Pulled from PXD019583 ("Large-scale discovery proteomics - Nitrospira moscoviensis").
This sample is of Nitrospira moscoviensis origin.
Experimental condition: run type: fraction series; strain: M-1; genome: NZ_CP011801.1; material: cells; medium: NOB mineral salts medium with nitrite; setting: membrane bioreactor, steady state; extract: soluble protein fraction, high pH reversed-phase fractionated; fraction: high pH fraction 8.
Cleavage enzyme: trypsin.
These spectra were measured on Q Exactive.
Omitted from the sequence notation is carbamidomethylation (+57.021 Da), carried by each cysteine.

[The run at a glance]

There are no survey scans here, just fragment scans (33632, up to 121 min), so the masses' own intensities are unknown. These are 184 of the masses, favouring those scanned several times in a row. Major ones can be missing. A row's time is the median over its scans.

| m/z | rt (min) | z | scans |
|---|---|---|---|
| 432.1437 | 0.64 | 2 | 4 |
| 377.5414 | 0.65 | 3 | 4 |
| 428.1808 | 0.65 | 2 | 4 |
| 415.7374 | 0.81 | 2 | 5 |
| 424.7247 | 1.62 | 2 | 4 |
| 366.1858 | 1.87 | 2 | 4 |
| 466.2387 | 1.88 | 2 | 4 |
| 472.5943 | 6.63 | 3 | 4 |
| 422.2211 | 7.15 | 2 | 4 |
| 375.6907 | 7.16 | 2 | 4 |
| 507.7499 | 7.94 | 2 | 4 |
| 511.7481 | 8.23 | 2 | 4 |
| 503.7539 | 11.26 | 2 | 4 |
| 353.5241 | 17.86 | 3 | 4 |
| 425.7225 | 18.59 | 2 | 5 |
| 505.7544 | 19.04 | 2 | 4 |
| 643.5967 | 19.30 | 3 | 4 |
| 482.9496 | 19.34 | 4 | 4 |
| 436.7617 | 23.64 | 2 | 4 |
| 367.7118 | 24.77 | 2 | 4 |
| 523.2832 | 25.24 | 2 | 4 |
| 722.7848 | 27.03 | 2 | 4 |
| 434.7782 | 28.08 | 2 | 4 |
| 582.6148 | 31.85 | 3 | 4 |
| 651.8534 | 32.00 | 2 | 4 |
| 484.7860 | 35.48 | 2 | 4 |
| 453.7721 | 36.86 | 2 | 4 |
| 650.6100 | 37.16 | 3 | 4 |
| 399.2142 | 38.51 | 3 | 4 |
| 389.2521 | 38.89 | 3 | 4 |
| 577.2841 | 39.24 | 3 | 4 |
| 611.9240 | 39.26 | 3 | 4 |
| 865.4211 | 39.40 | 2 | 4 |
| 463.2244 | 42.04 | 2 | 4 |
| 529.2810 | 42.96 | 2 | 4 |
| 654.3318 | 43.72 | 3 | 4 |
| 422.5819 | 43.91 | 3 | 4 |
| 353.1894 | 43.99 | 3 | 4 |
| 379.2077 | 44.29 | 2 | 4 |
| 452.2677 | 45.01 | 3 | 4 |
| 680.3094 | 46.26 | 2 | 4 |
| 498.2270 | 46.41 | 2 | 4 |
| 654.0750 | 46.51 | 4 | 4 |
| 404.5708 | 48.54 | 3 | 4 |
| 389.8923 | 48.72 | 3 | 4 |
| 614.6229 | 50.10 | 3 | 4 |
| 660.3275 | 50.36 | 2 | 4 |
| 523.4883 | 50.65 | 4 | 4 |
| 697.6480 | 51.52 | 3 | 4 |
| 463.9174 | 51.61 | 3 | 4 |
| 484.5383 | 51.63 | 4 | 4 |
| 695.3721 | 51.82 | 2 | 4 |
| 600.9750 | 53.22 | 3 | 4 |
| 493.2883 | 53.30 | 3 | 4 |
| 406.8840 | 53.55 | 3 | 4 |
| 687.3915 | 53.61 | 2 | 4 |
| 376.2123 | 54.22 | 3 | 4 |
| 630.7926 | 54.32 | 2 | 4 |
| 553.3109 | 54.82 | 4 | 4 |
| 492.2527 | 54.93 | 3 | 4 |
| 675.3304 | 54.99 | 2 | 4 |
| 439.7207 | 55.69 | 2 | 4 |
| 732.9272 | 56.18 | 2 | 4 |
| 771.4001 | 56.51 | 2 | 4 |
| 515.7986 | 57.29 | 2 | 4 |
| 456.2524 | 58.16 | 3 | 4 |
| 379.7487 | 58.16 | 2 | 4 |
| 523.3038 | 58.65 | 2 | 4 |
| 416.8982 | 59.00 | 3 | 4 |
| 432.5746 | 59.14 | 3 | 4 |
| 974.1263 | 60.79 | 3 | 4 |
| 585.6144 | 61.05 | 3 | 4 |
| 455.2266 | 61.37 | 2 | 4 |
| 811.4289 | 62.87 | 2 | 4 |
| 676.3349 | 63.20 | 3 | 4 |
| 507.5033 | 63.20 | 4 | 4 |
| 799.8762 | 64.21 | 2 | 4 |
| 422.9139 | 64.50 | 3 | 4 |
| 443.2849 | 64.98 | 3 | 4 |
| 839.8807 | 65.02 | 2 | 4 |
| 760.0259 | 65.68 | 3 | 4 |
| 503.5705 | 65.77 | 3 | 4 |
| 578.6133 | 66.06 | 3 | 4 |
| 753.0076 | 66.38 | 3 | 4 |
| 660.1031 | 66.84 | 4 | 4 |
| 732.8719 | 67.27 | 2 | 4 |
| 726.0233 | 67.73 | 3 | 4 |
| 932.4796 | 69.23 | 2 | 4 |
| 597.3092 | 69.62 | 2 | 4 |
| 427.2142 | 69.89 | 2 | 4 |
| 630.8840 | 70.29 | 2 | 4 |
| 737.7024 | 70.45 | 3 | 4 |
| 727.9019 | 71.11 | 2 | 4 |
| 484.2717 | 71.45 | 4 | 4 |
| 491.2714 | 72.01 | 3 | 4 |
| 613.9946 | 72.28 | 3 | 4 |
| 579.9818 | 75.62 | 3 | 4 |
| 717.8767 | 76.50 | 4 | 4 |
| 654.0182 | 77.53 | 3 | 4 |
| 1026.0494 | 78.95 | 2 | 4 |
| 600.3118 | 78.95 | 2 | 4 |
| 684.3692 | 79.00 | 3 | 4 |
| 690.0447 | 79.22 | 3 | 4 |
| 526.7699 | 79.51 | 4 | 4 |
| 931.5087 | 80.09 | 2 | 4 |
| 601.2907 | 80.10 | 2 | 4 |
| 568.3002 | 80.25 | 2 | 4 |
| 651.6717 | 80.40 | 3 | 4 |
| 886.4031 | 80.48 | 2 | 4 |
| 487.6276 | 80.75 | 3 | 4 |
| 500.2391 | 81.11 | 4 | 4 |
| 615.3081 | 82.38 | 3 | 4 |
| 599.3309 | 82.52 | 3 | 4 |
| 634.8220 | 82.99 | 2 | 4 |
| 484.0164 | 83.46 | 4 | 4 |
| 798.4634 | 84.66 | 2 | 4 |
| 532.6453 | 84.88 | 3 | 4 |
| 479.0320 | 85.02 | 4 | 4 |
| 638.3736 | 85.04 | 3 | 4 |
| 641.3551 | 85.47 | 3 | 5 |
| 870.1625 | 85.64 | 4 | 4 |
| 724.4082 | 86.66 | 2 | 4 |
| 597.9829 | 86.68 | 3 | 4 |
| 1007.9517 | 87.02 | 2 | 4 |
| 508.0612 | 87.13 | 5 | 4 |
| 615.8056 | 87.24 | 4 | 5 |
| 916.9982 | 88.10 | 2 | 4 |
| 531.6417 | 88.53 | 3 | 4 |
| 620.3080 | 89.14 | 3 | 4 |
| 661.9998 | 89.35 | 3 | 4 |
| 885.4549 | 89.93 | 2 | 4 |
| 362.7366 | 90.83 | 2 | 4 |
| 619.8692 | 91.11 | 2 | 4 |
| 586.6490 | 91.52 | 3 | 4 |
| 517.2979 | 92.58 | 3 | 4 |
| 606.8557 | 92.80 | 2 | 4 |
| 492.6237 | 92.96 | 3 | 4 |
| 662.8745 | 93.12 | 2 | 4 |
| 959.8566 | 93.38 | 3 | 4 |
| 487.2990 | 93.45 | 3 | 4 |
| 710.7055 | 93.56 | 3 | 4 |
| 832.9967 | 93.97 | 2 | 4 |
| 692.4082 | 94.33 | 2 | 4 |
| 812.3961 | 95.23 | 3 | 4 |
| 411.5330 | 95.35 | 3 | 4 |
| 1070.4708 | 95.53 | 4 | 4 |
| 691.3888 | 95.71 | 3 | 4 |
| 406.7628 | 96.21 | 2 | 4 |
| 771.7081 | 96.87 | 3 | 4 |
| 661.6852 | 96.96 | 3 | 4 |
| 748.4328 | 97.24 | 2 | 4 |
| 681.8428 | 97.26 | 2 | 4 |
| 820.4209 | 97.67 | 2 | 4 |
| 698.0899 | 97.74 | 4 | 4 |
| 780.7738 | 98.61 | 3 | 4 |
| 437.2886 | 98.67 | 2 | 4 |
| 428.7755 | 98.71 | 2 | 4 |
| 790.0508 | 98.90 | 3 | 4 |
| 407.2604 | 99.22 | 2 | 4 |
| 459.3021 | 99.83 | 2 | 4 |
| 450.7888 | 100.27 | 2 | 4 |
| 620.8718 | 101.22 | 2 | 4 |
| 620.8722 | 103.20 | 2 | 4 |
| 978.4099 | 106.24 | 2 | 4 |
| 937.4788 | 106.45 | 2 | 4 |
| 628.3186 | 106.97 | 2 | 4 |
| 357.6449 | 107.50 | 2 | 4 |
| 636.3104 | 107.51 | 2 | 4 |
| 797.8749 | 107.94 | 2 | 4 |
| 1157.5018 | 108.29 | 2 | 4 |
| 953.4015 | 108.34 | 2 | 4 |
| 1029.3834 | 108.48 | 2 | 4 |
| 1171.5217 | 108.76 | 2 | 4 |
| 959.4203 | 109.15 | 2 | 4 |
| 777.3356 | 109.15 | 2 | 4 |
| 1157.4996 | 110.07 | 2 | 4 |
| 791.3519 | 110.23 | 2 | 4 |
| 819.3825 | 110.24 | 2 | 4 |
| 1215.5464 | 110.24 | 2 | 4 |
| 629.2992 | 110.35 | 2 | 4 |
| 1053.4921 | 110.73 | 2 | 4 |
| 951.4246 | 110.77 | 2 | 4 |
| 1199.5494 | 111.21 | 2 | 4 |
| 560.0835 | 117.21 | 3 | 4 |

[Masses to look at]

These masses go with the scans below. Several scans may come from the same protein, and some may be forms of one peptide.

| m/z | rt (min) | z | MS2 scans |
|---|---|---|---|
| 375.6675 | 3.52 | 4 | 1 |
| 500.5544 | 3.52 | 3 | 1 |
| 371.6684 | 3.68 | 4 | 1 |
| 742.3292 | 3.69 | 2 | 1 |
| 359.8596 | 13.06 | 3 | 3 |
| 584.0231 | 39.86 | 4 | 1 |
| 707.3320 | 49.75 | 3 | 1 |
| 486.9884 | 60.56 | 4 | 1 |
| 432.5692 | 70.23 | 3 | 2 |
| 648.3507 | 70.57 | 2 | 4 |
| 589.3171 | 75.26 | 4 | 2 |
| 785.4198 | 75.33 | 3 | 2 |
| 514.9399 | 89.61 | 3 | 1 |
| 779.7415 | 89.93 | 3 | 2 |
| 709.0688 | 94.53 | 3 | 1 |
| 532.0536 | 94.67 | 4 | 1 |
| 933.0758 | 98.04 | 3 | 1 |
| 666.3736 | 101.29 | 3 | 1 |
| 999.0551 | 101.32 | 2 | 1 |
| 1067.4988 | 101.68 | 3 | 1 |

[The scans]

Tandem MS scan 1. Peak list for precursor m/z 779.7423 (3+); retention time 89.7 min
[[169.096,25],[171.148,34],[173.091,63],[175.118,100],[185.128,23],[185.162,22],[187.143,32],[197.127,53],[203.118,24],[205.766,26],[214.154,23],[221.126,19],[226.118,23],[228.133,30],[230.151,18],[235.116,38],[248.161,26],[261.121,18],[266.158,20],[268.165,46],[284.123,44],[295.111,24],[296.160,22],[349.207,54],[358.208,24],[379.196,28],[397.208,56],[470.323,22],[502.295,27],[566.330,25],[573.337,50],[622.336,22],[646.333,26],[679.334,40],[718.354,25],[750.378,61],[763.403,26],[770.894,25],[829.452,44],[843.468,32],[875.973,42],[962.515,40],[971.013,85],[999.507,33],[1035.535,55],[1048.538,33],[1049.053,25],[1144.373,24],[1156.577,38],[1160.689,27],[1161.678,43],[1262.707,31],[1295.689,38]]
Fragment matches:
y2: 248.161
y3: 349.207
y6: 679.334
y7: 750.378
y10: 1035.535
y12: 1295.689
y15^2+: 829.452
y18^2+: 971.013
b3: 296.160
b4: 397.208
y2-H2O: 230.151
y18-NH3^2+: 962.515
y20-NH3^2+: 1048.538
b4-H2O: 379.196
a2: 197.127
a3: 268.165
PGE internal: 284.123
PGEPHK internal: 646.333
Rank 1: [Gln->pyro-Glu]-QLATPGEPHKLFATLAGSWTTK, probability 90%

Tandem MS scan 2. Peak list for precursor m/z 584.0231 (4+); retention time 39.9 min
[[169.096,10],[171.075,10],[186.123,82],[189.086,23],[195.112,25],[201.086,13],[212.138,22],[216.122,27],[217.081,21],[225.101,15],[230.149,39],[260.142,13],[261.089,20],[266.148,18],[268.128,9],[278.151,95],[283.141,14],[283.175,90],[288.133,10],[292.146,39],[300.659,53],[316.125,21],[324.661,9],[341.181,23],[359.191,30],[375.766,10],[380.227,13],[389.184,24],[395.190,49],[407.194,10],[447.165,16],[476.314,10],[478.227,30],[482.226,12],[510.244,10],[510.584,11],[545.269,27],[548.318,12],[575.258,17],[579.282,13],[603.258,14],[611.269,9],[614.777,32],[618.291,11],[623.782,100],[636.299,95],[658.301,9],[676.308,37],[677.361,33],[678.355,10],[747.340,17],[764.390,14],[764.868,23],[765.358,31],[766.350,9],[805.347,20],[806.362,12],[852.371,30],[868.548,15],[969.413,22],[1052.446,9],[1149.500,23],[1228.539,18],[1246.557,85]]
Fragment matches:
y2: 278.151
y3: 407.194
y4: 478.227
y5: 579.282
y6: 636.299
y8: 852.371
y10: 1052.446
y11: 1149.500
y11^2+: 575.258
y12: 1246.557
y12^2+: 623.782
y15^2+: 764.868
y15^3+: 510.244
b2: 230.149
b3: 359.191
b4: 545.269
b5: 676.308
b6: 805.347
y2-H2O: 260.142
y3-H2O: 389.184
y6-H2O: 618.291
y7-H2O: 747.340
y12-H2O: 1228.539
y12-H2O^2+: 614.777
b2-H2O: 212.138
b3-H2O: 341.181
b5-H2O: 658.301
PA internal: 169.096
GK internal: 186.123
ES-CO internal: 189.086
PP internal: 195.112
AE internal: 201.086
ES internal: 217.081
ME internal: 261.089
PPA internal: 266.148
PGK internal: 283.175
EW-CO internal: 288.133
EW internal: 316.125
PGKP internal: 380.227
PPAE internal: 395.190
EWM internal: 447.165
PGKPPA internal: 548.318
Rank 1: TKEWMEPGKPPAESEGTAEMK, probability 99%

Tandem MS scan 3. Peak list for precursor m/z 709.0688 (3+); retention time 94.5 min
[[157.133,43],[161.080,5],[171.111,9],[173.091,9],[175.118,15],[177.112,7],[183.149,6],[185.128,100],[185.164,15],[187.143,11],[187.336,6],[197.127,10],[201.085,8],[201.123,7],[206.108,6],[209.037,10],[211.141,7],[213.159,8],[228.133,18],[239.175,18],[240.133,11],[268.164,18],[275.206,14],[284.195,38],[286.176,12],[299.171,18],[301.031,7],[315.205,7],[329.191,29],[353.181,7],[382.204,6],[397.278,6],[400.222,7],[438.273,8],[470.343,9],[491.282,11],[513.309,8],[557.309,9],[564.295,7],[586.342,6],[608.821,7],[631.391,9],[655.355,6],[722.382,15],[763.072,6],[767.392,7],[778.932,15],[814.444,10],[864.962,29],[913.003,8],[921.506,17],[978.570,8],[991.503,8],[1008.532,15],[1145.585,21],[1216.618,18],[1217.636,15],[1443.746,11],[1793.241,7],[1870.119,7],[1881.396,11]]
Fragment matches:
y2: 275.206
y4: 491.282
y6: 767.392
y8: 1008.532
y9: 1145.585
y10: 1216.618
y10^2+: 608.821
y12: 1443.746
y12^2+: 722.382
y13^2+: 778.932
y14^2+: 814.444
y15^2+: 864.962
y16^2+: 921.506
b2: 185.128
b3: 284.195
b4: 397.278
y8-NH3: 991.503
y9-H2O^2+: 564.295
y16-NH3^2+: 913.003
a2: 157.133
AV internal: 171.111
TA internal: 173.091
VL-CO internal: 185.164
VL internal: 213.159
IN internal: 228.133
LTA-H2O internal: 268.164
LTA internal: 286.176
AIN internal: 299.171
Rank 1: LAVLTAINIAHQLFESEKK, probability 99%

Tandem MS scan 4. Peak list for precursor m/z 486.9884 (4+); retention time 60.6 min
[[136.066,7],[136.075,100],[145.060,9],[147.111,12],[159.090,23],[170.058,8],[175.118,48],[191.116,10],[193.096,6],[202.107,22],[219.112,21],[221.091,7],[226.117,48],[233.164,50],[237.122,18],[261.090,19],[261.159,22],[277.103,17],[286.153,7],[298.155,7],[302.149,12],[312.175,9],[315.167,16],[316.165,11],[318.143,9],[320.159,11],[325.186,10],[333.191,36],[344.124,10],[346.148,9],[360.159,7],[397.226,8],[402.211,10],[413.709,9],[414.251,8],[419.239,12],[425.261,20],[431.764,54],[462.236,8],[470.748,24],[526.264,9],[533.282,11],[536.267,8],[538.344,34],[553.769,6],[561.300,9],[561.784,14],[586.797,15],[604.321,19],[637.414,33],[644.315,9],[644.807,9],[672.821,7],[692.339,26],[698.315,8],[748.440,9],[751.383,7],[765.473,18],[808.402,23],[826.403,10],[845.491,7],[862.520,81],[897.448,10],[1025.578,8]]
Fragment matches:
y1: 147.111
y2: 333.191
y4: 561.300
y5: 692.339
b7: 826.403
b7^2+: 413.709
b8^2+: 462.236
b9^2+: 526.264
b10^2+: 561.784
y2-NH3: 316.165
y3-H2O: 414.251
b7-H2O: 808.402
W immonium: 159.090
Rank 1: KPEKPMDPQAMMEVWK, probability 99%
Further peaks fit a co-eluting peptide: IFATYPQVILHR, charge 3, m/z 486.61; its peaks: y1 175.118, b2 261.159, y2 312.175, y3 425.261, y4 538.344, y5 637.414, y6 765.473, y7 862.520, y8 1025.578

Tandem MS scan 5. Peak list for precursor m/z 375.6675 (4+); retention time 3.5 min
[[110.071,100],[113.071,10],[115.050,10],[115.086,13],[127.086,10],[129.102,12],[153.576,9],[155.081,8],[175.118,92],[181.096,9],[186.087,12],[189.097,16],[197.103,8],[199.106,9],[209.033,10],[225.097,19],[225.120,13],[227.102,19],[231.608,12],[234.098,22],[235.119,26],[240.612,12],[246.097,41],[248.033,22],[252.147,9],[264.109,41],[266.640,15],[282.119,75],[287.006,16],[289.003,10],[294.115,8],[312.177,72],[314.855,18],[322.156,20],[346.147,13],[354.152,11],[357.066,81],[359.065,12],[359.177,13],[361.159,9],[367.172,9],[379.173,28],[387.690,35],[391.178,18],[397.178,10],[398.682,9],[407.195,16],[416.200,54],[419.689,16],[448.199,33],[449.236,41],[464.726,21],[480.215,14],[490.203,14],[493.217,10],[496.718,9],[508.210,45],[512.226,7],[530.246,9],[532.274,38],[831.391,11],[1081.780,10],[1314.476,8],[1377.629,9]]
Fragment matches:
y1: 175.118
y2: 312.177
y3: 449.236
y3^2+: 225.120
y6^2+: 391.178
y7^2+: 419.689
y8^2+: 448.199
b3: 282.119
b4: 379.173
b5: 508.210
y4-CH4SO: 532.274
y5-NH3^2+: 354.152
y6-CH4SO^2+: 359.177
y7-CH4SO^2+: 387.690
y8-CH4SO: 831.391
y8-CH4SO^2+: 416.200
b3-H2O: 264.109
b4-H2O: 361.159
b5-H2O: 490.203
a5: 480.215
GG internal: 115.050
PG-CO internal: 127.086
PG internal: 155.081
GQ internal: 186.087
SH-CO internal: 197.103
PE-CO internal: 199.106
SH internal: 225.097
PE internal: 227.102
HP internal: 235.119
H immonium: 110.071
Rank 1: GSHPEPGGGQM[Oxidation]HHR, probability 99%

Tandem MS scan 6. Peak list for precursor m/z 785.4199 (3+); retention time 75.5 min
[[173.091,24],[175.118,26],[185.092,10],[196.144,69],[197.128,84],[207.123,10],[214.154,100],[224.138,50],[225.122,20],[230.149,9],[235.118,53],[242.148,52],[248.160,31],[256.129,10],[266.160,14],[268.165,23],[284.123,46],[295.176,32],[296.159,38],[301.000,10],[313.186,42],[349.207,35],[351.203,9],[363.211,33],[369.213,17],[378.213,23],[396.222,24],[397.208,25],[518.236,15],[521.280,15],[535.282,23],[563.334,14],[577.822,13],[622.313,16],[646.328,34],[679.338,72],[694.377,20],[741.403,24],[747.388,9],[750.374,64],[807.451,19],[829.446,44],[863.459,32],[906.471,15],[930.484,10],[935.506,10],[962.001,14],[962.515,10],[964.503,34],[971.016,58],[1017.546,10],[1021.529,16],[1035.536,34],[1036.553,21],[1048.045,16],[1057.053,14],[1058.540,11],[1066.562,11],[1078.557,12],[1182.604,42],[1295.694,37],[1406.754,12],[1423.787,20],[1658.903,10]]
Compared with scan 1, the neutral mass is about 17.03 Da heavier. Shared peaks include scan 1's y2, y3, y6, y7, y10, y12, y15^2+ and y18^2+. Shifted by that mass: scan 1's b3 to 313.186.
Fragment matches:
y2: 248.160
y3: 349.207
y4: 535.282
y5: 622.313
y6: 679.338
y7: 750.374
y8: 863.459
y9: 964.503
y10: 1035.536
y11: 1182.604
y12: 1295.694
y13: 1423.787
y15^2+: 829.446
y18^2+: 971.016
y19^2+: 1021.529
y20^2+: 1057.053
b2: 242.148
b3: 313.186
y2-H2O: 230.149
y13-NH3: 1406.754
y18-H2O^2+: 962.001
y20-H2O^2+: 1048.045
b2-H2O: 224.138
b2-NH3: 225.122
b3-H2O: 295.176
b3-NH3: 296.159
b4-H2O: 396.222
b4-NH3: 397.208
b10-H2O^2+: 521.280
b11-H2O^2+: 577.822
a2: 214.154
AT internal: 173.091
PH-CO internal: 207.123
PH internal: 235.118
TPG internal: 256.129
HK internal: 266.160
PGE internal: 284.123
PHK internal: 363.211
PGEPH internal: 518.236
PGEPHK internal: 646.328
Rank 1: QLATPGEPHKLFATLAGSWTTK, probability 99%

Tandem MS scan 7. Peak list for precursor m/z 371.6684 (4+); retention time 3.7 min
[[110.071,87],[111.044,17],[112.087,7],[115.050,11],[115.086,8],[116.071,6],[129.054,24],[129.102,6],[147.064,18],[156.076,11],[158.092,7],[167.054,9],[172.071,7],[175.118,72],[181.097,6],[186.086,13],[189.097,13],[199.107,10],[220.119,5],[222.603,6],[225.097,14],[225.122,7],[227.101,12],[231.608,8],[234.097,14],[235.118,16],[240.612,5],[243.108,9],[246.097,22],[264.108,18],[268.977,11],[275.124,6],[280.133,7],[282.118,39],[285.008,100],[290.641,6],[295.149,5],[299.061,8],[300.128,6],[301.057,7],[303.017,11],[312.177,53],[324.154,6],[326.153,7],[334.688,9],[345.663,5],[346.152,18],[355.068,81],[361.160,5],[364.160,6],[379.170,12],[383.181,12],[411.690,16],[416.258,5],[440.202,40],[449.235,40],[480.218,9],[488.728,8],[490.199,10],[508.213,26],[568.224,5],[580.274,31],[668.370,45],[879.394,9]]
Compared with scan 5, the neutral mass is about 16.00 Da lighter. Recurring here: that scan's b3, b4, b5, y1, y2, y3 and y3^2+. Shifted by that mass, divided by the ion's charge: scan 5's y6^2+ to 383.181, y7^2+ to 411.690, y8^2+ to 440.202.
Fragment matches:
y1: 175.118
y2: 312.177
y3: 449.235
y3^2+: 225.122
y4: 580.274
y4^2+: 290.641
y6^2+: 383.181
y7^2+: 411.690
y8: 879.394
y8^2+: 440.202
y9^2+: 488.728
y9^3+: 326.153
b3: 282.118
b4: 379.170
b5: 508.213
y1-NH3: 158.092
y2-NH3: 295.149
y9-NH3^2+: 480.218
b3-H2O: 264.108
b4-H2O: 361.160
b5-H2O: 490.199
GG internal: 115.050
GGG internal: 172.071
GQ internal: 186.086
PE-CO internal: 199.107
SH internal: 225.097
PE internal: 227.101
HP internal: 235.118
GGQ internal: 243.108
HH internal: 275.124
GGGQ internal: 300.128
PEP internal: 324.154
HPE-H2O internal: 346.152
HPE internal: 364.160
H immonium: 110.071
R-NH3 immonium: 112.087
Rank 1: GSHPEPGGGQMHHR, probability 99%

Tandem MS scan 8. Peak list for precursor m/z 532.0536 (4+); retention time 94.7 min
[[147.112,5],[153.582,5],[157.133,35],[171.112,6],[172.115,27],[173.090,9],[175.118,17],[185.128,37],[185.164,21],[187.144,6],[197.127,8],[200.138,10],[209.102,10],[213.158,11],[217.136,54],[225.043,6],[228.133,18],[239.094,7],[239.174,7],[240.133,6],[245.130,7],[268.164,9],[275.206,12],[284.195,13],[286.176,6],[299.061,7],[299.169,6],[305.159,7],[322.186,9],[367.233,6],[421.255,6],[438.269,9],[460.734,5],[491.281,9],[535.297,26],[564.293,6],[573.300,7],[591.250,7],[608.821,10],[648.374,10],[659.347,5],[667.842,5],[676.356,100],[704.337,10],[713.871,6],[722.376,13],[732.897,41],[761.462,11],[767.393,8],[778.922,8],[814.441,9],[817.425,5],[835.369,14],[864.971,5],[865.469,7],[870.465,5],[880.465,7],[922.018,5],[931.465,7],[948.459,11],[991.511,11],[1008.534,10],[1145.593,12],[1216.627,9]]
The same neutral mass as scan 3, in a different charge state and at about the same time. Recurring here: scan 3's y8, y9, y10, y10^2+, y12^2+, y13^2+, y14^2+ and y15^2+.
Fragment matches:
y1: 147.112
y2: 275.206
y4: 491.281
y6: 767.393
y7: 880.465
y8: 1008.534
y9: 1145.593
y9^2+: 573.300
y10: 1216.627
y10^2+: 608.821
y12^2+: 722.376
y13^2+: 778.922
y14^2+: 814.441
y15^2+: 864.971
b2: 185.128
b3: 284.195
y8-NH3: 991.511
y9-H2O^2+: 564.293
y12-NH3^2+: 713.871
a2: 157.133
LTA-H2O internal: 268.164
LTA internal: 286.176
AIN internal: 299.169
y15^2+ 13C: 865.469
Rank 1: LAVLTAINIAHQLFESEKK, probability 99%
Further peaks fit a co-eluting peptide: MLGFRDDLLNVFR, charge 3, m/z 532.61; its peaks: y1 175.118, b2 245.130, y2 322.186, y3 421.255, y4 535.297, y6 761.462, b7 835.369, b8 948.459

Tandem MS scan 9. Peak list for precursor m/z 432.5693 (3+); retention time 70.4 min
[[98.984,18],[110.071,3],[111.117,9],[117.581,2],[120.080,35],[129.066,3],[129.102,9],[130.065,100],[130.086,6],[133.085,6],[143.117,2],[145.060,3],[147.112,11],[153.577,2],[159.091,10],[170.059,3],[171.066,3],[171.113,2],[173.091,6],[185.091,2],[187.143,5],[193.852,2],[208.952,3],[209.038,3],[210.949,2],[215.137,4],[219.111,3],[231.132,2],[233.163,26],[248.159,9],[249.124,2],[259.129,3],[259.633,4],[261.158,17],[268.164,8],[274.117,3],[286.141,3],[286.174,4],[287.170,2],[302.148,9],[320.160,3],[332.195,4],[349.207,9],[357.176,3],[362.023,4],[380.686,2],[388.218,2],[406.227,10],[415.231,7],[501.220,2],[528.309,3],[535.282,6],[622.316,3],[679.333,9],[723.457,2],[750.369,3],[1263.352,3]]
Compared with scan 6, the neutral mass is about 1058.55 Da lighter. The peaks in common include scan 6's y2, y3, y4, y5, y6 and y7.
Fragment matches:
y1: 147.112
y2: 248.159
y3: 349.207
y4: 535.282
y5: 622.316
y6: 679.333
y7: 750.369
b2: 261.158
b3: 332.195
y1-H2O: 129.102
y1-NH3: 130.086
y2-NH3: 231.132
y4-NH3^2+: 259.633
b4-H2O: 415.231
b5-H2O: 528.309
a2: 233.163
ATL-H2O internal: 268.164
ATL internal: 286.174
FAT-H2O internal: 302.148
FAT internal: 320.160
F immonium: 120.080
W immonium: 159.091
Rank 1: LFATLAGSWTTK, probability 99%

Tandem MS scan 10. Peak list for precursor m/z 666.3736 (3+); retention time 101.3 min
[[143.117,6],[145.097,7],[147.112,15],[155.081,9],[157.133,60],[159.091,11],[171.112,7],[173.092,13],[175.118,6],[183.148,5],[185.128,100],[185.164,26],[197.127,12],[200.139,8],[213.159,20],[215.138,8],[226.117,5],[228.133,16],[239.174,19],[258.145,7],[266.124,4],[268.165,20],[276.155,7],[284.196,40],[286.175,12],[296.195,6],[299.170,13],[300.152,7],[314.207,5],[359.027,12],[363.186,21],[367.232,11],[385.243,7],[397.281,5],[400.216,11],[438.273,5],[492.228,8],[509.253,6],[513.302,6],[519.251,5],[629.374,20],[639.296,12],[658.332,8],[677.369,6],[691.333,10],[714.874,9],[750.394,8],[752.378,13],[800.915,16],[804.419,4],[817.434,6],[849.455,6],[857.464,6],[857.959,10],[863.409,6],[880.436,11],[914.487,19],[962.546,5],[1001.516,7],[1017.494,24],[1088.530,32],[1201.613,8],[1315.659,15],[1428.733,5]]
Against scan 3, the neutral mass is about 128.09 Da lighter. Shared peaks include that scan's b2, b3 and b4. Moved by the same mass: that scan's y6 to 639.296 (y5 here), y8 to 880.436 (y7 here), y9 to 1017.494 (y8 here), y10 to 1088.530 (y9 here), y12 to 1315.659 (y11 here).
Fragment matches:
y1: 147.112
y2: 276.155
y3: 363.186
y4: 492.228
y5: 639.296
y6: 752.378
y7: 880.436
y8: 1017.494
y8^2+: 509.253
y9: 1088.530
y10: 1201.613
y11: 1315.659
y11^2+: 658.332
y12: 1428.733
y12^2+: 714.874
y13^2+: 750.394
y14^2+: 800.915
y15^2+: 857.464
b2: 185.128
b3: 284.196
b4: 397.281
y2-H2O: 258.145
y3-H2O^2+: 173.092
y7-NH3: 863.409
a2: 157.133
AV-CO internal: 143.117
AV internal: 171.112
VL-CO internal: 185.164
LT-H2O internal: 197.127
IN-CO internal: 200.139
VL internal: 213.159
LT internal: 215.138
IN internal: 228.133
HQ internal: 266.124
LTA-H2O internal: 268.165
LTA internal: 286.175
VLT-H2O internal: 296.195
AIN internal: 299.170
VLT internal: 314.207
AVLT internal: 385.243
TAIN internal: 400.216
y15^2+ 13C: 857.959
Rank 1: LAVLTAINIAHQLFESEK, probability 99%

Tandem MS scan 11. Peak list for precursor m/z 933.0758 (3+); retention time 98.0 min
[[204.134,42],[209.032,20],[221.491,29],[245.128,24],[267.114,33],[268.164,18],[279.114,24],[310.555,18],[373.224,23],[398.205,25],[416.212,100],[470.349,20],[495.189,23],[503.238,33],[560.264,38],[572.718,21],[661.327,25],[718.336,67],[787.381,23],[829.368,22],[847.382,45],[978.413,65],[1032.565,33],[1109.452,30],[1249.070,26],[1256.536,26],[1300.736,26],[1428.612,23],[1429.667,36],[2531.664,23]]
Fragment matches:
y2: 204.134
y4: 416.212
y5: 503.238
y6: 560.264
y7: 661.327
y8: 718.336
y9: 847.382
y10: 978.413
y11: 1109.452
y12: 1256.536
b13: 1428.612
y4-H2O: 398.205
y9-H2O: 829.368
b3-H2O: 373.224
FM internal: 279.114
Rank 1: KYVTAWMDSMGTGIFMMEGTGSPDGK, probability 90%

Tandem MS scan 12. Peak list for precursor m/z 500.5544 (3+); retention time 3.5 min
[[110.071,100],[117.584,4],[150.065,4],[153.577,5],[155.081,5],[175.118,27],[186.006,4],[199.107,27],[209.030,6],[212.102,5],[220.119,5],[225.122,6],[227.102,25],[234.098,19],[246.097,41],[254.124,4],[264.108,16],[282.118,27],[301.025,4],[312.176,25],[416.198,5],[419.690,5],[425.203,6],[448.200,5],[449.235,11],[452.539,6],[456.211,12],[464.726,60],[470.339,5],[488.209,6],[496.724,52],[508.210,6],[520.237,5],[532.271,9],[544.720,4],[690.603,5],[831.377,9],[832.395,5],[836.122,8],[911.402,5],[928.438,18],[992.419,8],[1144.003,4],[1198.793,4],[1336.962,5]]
The same neutral mass as scan 5, in a different charge state and at about the same time. The peaks in common include that scan's b3, b5, y1, y2, y3, y3^2+, y7^2+ and y8^2+.
Fragment matches:
y1: 175.118
y2: 312.176
y3: 449.235
y3^2+: 225.122
y7^2+: 419.690
y8^2+: 448.200
y9^2+: 496.724
y12^3+: 452.539
b3: 282.118
b5: 508.210
y4-CH4SO: 532.271
y8-CH4SO^2+: 416.198
y9-CH4SO^2+: 464.726
y9-NH3^2+: 488.209
b3-H2O: 264.108
a3: 254.124
PG internal: 155.081
PE-CO internal: 199.107
PGG internal: 212.102
PE internal: 227.102
H immonium: 110.071
Rank 1: GSHPEPGGGQM[Oxidation]HHR, probability 99%

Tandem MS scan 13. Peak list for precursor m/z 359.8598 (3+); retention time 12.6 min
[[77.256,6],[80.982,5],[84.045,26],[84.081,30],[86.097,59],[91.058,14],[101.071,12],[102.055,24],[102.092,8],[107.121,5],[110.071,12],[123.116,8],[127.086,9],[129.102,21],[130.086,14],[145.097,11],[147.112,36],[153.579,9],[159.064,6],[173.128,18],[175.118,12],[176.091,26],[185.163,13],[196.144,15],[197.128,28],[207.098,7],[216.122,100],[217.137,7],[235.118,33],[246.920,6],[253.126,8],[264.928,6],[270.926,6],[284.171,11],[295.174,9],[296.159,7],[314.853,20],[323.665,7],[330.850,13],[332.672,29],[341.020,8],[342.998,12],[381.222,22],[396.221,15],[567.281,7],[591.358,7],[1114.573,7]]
Fragment matches:
y1: 147.112
y2: 284.171
y3: 381.222
y5: 567.281
y6^2+: 332.672
y1-H2O: 129.102
y1-NH3: 130.086
y6-H2O^2+: 323.665
b3-H2O: 295.174
b3-NH3: 296.159
b4-H2O: 396.221
a1: 101.071
E-H2O immonium: 84.045
K-NH3 immonium: 84.081
L/I immonium: 86.097
E immonium: 102.055
H immonium: 110.071
Rank 1: QLATPGEPHK, probability 99%

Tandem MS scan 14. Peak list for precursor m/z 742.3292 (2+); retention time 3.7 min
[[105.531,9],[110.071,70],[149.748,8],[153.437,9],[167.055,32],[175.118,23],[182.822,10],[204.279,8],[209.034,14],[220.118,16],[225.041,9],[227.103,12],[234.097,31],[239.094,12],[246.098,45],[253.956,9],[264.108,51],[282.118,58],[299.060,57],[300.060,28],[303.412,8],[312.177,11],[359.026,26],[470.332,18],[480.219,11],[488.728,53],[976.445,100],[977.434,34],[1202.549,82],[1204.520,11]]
The same neutral mass as scan 7, at another charge and at about the same time. The peaks in common include scan 7's b3, y1, y2 and y9^2+.
Fragment matches:
y1: 175.118
y2: 312.177
y9: 976.445
y9^2+: 488.728
y11: 1202.549
b3: 282.118
y9-NH3^2+: 480.219
b3-H2O: 264.108
PE internal: 227.103
H immonium: 110.071
Rank 1: GSHPEPGGGQMHHR, probability 90%

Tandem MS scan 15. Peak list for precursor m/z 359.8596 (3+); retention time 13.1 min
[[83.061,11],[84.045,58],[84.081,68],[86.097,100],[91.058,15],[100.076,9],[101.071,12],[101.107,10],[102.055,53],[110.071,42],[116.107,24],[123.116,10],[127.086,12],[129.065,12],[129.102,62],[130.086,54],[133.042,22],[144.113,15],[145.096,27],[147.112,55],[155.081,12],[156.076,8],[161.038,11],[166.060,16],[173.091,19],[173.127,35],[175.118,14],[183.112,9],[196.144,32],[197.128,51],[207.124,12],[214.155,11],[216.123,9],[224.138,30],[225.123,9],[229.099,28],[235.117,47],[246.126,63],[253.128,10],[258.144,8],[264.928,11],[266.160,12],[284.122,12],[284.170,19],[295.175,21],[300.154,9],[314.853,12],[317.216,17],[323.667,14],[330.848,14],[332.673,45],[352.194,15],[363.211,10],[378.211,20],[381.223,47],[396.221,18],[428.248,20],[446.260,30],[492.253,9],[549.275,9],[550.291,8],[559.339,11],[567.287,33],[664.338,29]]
Same precursor as scan 13 and at about the same time. Shared peaks include scan 13's y1, y2, y3, y5 and y6^2+.
Fragment matches:
y1: 147.112
y2: 284.170
y3: 381.223
y5: 567.287
y6: 664.338
y6^2+: 332.673
y1-H2O: 129.102
y1-NH3: 130.086
y2-H2O: 266.160
y3-H2O: 363.211
y4-H2O: 492.253
y5-H2O: 549.275
y6-H2O^2+: 323.667
b2-H2O: 224.138
b2-NH3: 225.123
b3-H2O: 295.175
b4-H2O: 396.221
b6-H2O: 550.291
a1: 101.071
a2: 214.155
PGE internal: 284.122
E-H2O immonium: 84.045
K-NH3 immonium: 84.081
L/I immonium: 86.097
K immonium: 101.107
E immonium: 102.055
H immonium: 110.071
Rank 1: QLATPGEPHK, probability 99%

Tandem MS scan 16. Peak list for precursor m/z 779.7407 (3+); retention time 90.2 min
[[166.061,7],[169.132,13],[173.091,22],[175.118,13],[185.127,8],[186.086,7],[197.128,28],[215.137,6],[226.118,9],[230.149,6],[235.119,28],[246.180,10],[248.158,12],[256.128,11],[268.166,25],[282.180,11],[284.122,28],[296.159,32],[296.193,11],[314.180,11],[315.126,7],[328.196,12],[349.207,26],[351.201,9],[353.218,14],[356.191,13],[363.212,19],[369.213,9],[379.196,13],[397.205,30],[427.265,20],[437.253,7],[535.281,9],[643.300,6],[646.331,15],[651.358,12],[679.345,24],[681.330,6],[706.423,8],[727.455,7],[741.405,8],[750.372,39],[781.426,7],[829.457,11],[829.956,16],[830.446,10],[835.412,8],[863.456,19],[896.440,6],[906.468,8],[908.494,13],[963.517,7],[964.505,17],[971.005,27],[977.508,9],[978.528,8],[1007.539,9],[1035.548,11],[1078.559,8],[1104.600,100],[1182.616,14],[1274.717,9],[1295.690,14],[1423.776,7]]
Same precursor as scan 1 and at about the same time. Shared peaks include scan 1's y2, y3, y6, y7, y10, y12, y15^2+ and y18^2+.
Fragment matches:
y2: 248.158
y3: 349.207
y4: 535.281
y6: 679.345
y7: 750.372
y8: 863.456
y9: 964.505
y10: 1035.548
y11: 1182.616
y12: 1295.690
y13: 1423.776
y15^2+: 829.457
y18^2+: 971.005
b3: 296.159
b4: 397.205
b16^2+: 829.956
y2-H2O: 230.149
y21-H2O^2+: 1104.600
b4-H2O: 379.196
b9-H2O: 896.440
a2: 197.128
a3: 268.166
a4: 369.213
AT internal: 173.091
LA internal: 185.127
TL internal: 215.137
PH internal: 235.119
TPG internal: 256.128
PGE internal: 284.122
PHK internal: 363.212
PGEPHK internal: 646.331
Rank 1: [Gln->pyro-Glu]-QLATPGEPHKLFATLAGSWTTK, probability 99%

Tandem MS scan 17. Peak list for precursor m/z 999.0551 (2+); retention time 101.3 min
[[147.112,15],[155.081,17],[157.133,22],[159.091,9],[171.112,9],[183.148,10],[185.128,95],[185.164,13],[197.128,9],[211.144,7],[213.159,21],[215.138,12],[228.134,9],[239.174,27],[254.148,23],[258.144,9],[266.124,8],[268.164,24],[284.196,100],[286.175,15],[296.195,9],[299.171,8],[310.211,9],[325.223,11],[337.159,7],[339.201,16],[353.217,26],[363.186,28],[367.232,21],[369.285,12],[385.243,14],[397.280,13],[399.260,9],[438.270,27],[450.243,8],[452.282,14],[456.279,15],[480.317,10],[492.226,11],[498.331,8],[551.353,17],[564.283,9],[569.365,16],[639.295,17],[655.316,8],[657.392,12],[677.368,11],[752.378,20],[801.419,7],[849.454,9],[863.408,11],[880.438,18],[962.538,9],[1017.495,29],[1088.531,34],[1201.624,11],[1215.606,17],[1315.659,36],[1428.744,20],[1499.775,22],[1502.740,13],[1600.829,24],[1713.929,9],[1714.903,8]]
The same neutral mass as scan 10, at another charge and at about the same time. Recurring here: scan 10's y5, y6, y7, y8, y9, y10, y11 and y12.
Fragment matches:
y1: 147.112
y3: 363.186
y4: 492.226
y5: 639.295
y6: 752.378
y7: 880.438
y8: 1017.495
y9: 1088.531
y10: 1201.624
y11: 1315.659
y12: 1428.744
y13: 1499.775
y14: 1600.829
b2: 185.128
b3: 284.196
b4: 397.280
b5: 498.331
b6: 569.365
y2-H2O: 258.144
y7-NH3: 863.408
b5-H2O: 480.317
b6-H2O: 551.353
a2: 157.133
a4: 369.285
AV internal: 171.112
VL-CO internal: 185.164
LT-H2O internal: 197.128
VL internal: 213.159
LT internal: 215.138
IN internal: 228.134
HQ internal: 266.124
LTA-H2O internal: 268.164
LTA internal: 286.175
AIN internal: 299.171
AHQ internal: 337.159
AVLT internal: 385.243
LTAI internal: 399.260
IAHQ internal: 450.243
Rank 1: LAVLTAINIAHQLFESEK, probability 99%

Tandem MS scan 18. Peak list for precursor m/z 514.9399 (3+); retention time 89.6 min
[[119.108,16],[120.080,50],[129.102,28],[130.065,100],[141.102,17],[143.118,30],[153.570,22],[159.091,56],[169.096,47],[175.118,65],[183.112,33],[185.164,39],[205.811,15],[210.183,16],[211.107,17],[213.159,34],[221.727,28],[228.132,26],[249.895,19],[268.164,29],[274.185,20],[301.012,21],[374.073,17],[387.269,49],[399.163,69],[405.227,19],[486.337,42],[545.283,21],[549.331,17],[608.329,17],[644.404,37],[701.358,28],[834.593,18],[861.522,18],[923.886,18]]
Fragment matches:
y1: 175.118
y2: 274.185
y3: 387.269
y4: 486.337
y6: 644.404
b2: 228.132
b2-NH3: 211.107
PWD internal: 399.163
W immonium: 159.091
Rank 1: LNPWDMAAGTVLVR, probability 90%

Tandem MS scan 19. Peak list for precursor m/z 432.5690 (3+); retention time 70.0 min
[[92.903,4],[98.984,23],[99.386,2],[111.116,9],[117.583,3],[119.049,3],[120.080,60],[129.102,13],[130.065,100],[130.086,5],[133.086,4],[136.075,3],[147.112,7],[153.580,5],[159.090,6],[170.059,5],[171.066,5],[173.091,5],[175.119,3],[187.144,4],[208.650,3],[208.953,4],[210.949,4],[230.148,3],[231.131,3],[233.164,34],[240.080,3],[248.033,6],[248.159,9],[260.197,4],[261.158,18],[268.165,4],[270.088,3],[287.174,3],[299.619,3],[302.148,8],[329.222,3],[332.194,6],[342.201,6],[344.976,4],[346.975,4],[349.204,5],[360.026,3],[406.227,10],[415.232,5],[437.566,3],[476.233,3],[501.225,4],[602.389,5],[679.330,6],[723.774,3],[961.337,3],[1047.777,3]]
The same precursor as scan 9 and at about the same time. Shared peaks include that scan's b2, b3, y1, y2, y3 and y6.
Fragment matches:
y1: 147.112
y2: 248.159
y3: 349.204
y6: 679.330
b2: 261.158
b3: 332.194
y1-H2O: 129.102
y1-NH3: 130.086
y2-H2O: 230.148
y2-NH3: 231.131
b4-H2O: 415.232
a2: 233.164
F immonium: 120.080
W immonium: 159.090
Rank 1: LFATLAGSWTTK, probability 99%

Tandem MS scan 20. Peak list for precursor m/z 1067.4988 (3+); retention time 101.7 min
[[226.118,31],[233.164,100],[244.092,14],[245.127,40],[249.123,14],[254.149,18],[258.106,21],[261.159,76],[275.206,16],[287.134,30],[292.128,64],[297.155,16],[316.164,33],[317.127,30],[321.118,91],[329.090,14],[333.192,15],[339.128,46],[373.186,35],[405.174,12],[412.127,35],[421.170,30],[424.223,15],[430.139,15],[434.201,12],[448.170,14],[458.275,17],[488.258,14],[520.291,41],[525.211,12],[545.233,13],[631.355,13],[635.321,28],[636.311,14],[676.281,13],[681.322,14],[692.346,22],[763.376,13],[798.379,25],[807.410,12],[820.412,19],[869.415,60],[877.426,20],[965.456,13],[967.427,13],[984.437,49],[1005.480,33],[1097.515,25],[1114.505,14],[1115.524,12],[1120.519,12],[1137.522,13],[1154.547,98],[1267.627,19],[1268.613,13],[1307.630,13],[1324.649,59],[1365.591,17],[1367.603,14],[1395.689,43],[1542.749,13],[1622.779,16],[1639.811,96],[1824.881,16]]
Fragment matches:
y2: 275.206
y4: 520.291
y5: 635.321
y6: 798.379
y7: 869.415
y8: 984.437
y9: 1097.515
y10: 1154.547
y11: 1267.627
y12: 1324.649
y13: 1395.689
y14: 1542.749
y15: 1639.811
y15^2+: 820.412
y17: 1824.881
b2: 261.159
b3: 424.223
b5: 681.322
b9: 1114.505
y8-NH3: 967.427
y10-NH3: 1137.522
y12-NH3: 1307.630
y14-NH3^2+: 763.376
y15-NH3: 1622.779
a2: 233.164
QP internal: 226.118
PF internal: 245.127
FT internal: 249.123
QE internal: 258.106
TGQ internal: 287.134
YQ internal: 292.128
PFA internal: 316.164
GQM internal: 317.127
QPF internal: 373.186
QEF internal: 405.174
YQE internal: 421.170
FTGQ internal: 434.201
GQMM internal: 448.170
Rank 1: FLYQEFTGQMMGQPFAGIGIDAYDNMKK, probability 99%

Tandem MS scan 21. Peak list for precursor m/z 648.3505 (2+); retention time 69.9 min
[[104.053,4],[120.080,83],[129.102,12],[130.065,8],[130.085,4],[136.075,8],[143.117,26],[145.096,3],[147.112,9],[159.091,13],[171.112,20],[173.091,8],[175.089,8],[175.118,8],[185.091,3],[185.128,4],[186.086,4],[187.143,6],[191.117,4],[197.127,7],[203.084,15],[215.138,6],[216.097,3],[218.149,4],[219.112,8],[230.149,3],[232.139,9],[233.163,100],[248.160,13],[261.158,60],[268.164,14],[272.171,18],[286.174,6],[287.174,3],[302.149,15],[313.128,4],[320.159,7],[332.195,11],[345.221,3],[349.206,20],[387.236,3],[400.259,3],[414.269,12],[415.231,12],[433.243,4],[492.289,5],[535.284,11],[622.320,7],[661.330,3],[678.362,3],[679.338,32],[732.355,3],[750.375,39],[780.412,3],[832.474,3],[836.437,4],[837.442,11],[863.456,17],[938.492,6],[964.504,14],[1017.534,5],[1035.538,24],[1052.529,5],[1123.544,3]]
The same neutral mass as scan 9, in a different charge state. Recurring here: scan 9's b3, y1, y2, y3, y4, y5, y6 and y7.
Fragment matches:
y1: 147.112
y2: 248.160
y3: 349.206
y4: 535.284
y5: 622.320
y6: 679.338
y7: 750.375
y8: 863.456
y9: 964.504
y10: 1035.538
b2: 261.158
b3: 332.195
b4: 433.243
y1-H2O: 129.102
y1-NH3: 130.085
y2-H2O: 230.149
y6-H2O: 661.330
y10-H2O: 1017.534
b4-H2O: 415.231
a2: 233.163
AT-CO internal: 145.096
AT internal: 173.091
LA internal: 185.128
TL-CO internal: 187.143
FA-CO internal: 191.117
TL-H2O internal: 197.127
TL internal: 215.138
AGS internal: 216.097
FA internal: 219.112
ATL-H2O internal: 268.164
ATL internal: 286.174
FAT-H2O internal: 302.149
FAT internal: 320.159
F immonium: 120.080
W immonium: 159.091
Rank 1: LFATLAGSWTTK, probability 99%

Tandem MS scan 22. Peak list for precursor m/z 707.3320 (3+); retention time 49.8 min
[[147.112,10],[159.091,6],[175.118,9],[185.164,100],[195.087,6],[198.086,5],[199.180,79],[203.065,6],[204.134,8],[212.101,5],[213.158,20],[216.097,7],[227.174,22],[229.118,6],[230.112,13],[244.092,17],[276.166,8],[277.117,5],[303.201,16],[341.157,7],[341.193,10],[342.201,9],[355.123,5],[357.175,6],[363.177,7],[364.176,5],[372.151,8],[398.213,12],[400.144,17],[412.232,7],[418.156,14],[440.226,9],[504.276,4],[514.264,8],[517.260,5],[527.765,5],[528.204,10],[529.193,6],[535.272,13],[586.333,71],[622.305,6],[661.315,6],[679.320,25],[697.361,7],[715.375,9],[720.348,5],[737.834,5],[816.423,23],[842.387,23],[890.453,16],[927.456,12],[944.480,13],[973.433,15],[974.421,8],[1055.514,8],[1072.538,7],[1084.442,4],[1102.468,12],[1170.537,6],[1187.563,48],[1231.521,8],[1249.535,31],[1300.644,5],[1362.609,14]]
Fragment matches:
y1: 147.112
y2: 204.134
y3: 341.193
y4: 398.213
y5: 535.272
y6: 622.305
y7: 679.320
y8: 842.387
y9: 973.433
y10: 1102.468
y11: 1249.535
y12: 1362.609
b2: 213.158
y7-H2O: 661.315
y10-H2O: 1084.442
y11-H2O: 1231.521
a2: 185.164
DSNT internal: 418.156
Rank 1: LVDSNTQIFEMYGSHGHGK, probability 99%

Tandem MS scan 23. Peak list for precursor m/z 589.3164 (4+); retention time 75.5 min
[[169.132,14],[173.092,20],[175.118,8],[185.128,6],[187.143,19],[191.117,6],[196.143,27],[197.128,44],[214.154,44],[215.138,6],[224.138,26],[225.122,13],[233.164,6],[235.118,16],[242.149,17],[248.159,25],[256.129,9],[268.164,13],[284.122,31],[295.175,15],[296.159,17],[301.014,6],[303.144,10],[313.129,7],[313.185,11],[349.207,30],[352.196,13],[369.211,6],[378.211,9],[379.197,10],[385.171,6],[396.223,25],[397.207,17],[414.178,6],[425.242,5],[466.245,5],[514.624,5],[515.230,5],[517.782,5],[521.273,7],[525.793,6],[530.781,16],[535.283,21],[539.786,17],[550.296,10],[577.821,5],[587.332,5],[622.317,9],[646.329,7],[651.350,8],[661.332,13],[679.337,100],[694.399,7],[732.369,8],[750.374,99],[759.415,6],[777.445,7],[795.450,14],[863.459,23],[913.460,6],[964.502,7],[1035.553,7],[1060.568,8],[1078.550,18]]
Same neutral mass as scan 6, at another charge and at about the same time. Shared peaks include scan 6's y2, y3, y4, y5, y6, y7, y8 and y9.
Fragment matches:
y2: 248.159
y3: 349.207
y4: 535.283
y5: 622.317
y6: 679.337
y7: 750.374
y8: 863.459
y9: 964.502
b2: 242.149
b3: 313.185
y6-H2O: 661.332
y7-H2O: 732.369
b2-H2O: 224.138
b2-NH3: 225.122
b3-H2O: 295.175
b3-NH3: 296.159
b4-H2O: 396.223
b4-NH3: 397.207
b6-H2O: 550.296
b10-H2O^2+: 521.273
b11-H2O^2+: 577.821
b12-H2O^2+: 651.350
a2: 214.154
AT internal: 173.092
LA internal: 185.128
TL-CO internal: 187.143
TL-H2O internal: 197.128
TL internal: 215.138
PH internal: 235.118
TPG internal: 256.129
PGE internal: 284.122
TPGE internal: 385.171
PGEPHK internal: 646.329
PHKLFA internal: 694.399
Rank 1: QLATPGEPHKLFATLAGSWTTK, probability 99%

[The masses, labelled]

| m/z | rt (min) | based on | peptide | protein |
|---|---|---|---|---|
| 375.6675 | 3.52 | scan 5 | GSHPEPGGGQM[Oxidation]HHR | DUF1579 domain-containing protein (A0A0K2G7H0) |
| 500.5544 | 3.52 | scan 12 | GSHPEPGGGQM[Oxidation]HHR | DUF1579 domain-containing protein (A0A0K2G7H0) |
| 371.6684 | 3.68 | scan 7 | GSHPEPGGGQMHHR | DUF1579 domain-containing protein (A0A0K2G7H0) |
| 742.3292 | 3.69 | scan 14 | GSHPEPGGGQMHHR | DUF1579 domain-containing protein (A0A0K2G7H0) |
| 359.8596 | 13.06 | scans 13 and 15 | QLATPGEPHK | DUF1579 domain-containing protein (A0A0K2G7H0) |
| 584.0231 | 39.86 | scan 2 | TKEWMEPGKPPAESEGTAEMK | DUF1579 domain-containing protein (A0A0K2G7H0) |
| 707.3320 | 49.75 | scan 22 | LVDSNTQIFEMYGSHGHGK | DUF1579 domain-containing protein (A0A0K2G7H0) |
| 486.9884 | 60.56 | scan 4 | KPEKPMDPQAMMEVWK | DUF1579 domain-containing protein (A0A0K2G7H0) |
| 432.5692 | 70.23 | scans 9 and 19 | LFATLAGSWTTK | DUF1579 domain-containing protein (A0A0K2G7H0) |
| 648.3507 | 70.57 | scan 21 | LFATLAGSWTTK | DUF1579 domain-containing protein (A0A0K2G7H0) |
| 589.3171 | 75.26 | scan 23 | QLATPGEPHKLFATLAGSWTTK | DUF1579 domain-containing protein (A0A0K2G7H0) |
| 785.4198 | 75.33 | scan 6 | QLATPGEPHKLFATLAGSWTTK | DUF1579 domain-containing protein (A0A0K2G7H0) |
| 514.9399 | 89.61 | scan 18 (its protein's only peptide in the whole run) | LNPWDMAAGTVLVR | Inositol-1-monophosphatase (A0A0K2G6C9) (rests on one peptide) |
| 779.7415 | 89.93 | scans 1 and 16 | [Gln->pyro-Glu]-QLATPGEPHKLFATLAGSWTTK | DUF1579 domain-containing protein (A0A0K2G7H0) |
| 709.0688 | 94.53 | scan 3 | LAVLTAINIAHQLFESEKK | Cell division protein ZapA (A0A0K2GIV8) |
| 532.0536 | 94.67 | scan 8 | LAVLTAINIAHQLFESEKK | Cell division protein ZapA (A0A0K2GIV8) |
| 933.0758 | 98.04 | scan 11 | KYVTAWMDSMGTGIFMMEGTGSPDGK | DUF1579 domain-containing protein (A0A0K2G7H0) |
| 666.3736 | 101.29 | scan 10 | LAVLTAINIAHQLFESEK | Cell division protein ZapA (A0A0K2GIV8) |
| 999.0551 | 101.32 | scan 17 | LAVLTAINIAHQLFESEK | Cell division protein ZapA (A0A0K2GIV8) |
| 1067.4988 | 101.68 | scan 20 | FLYQEFTGQMMGQPFAGIGIDAYDNMKK | DUF1579 domain-containing protein (A0A0K2G7H0) |

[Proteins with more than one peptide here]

- Scans 1, 2, 4, 5, 6, 7, 9, 11, 12, 13, 14, 15, 16, 19, 20, 21, 22 and 23: 9 peptides of DUF1579 domain-containing protein (NITMOv2_0449, A0A0K2G7H0). These scans cover residues 26-84, 91-144, 150-163 and 168-186 of its 203 residues.
- Scans 3, 8, 10 and 17: 2 peptides of Cell division protein ZapA (NITMOv2_4172, A0A0K2GIV8). These scans cover residues 51-69 of its 98 residues.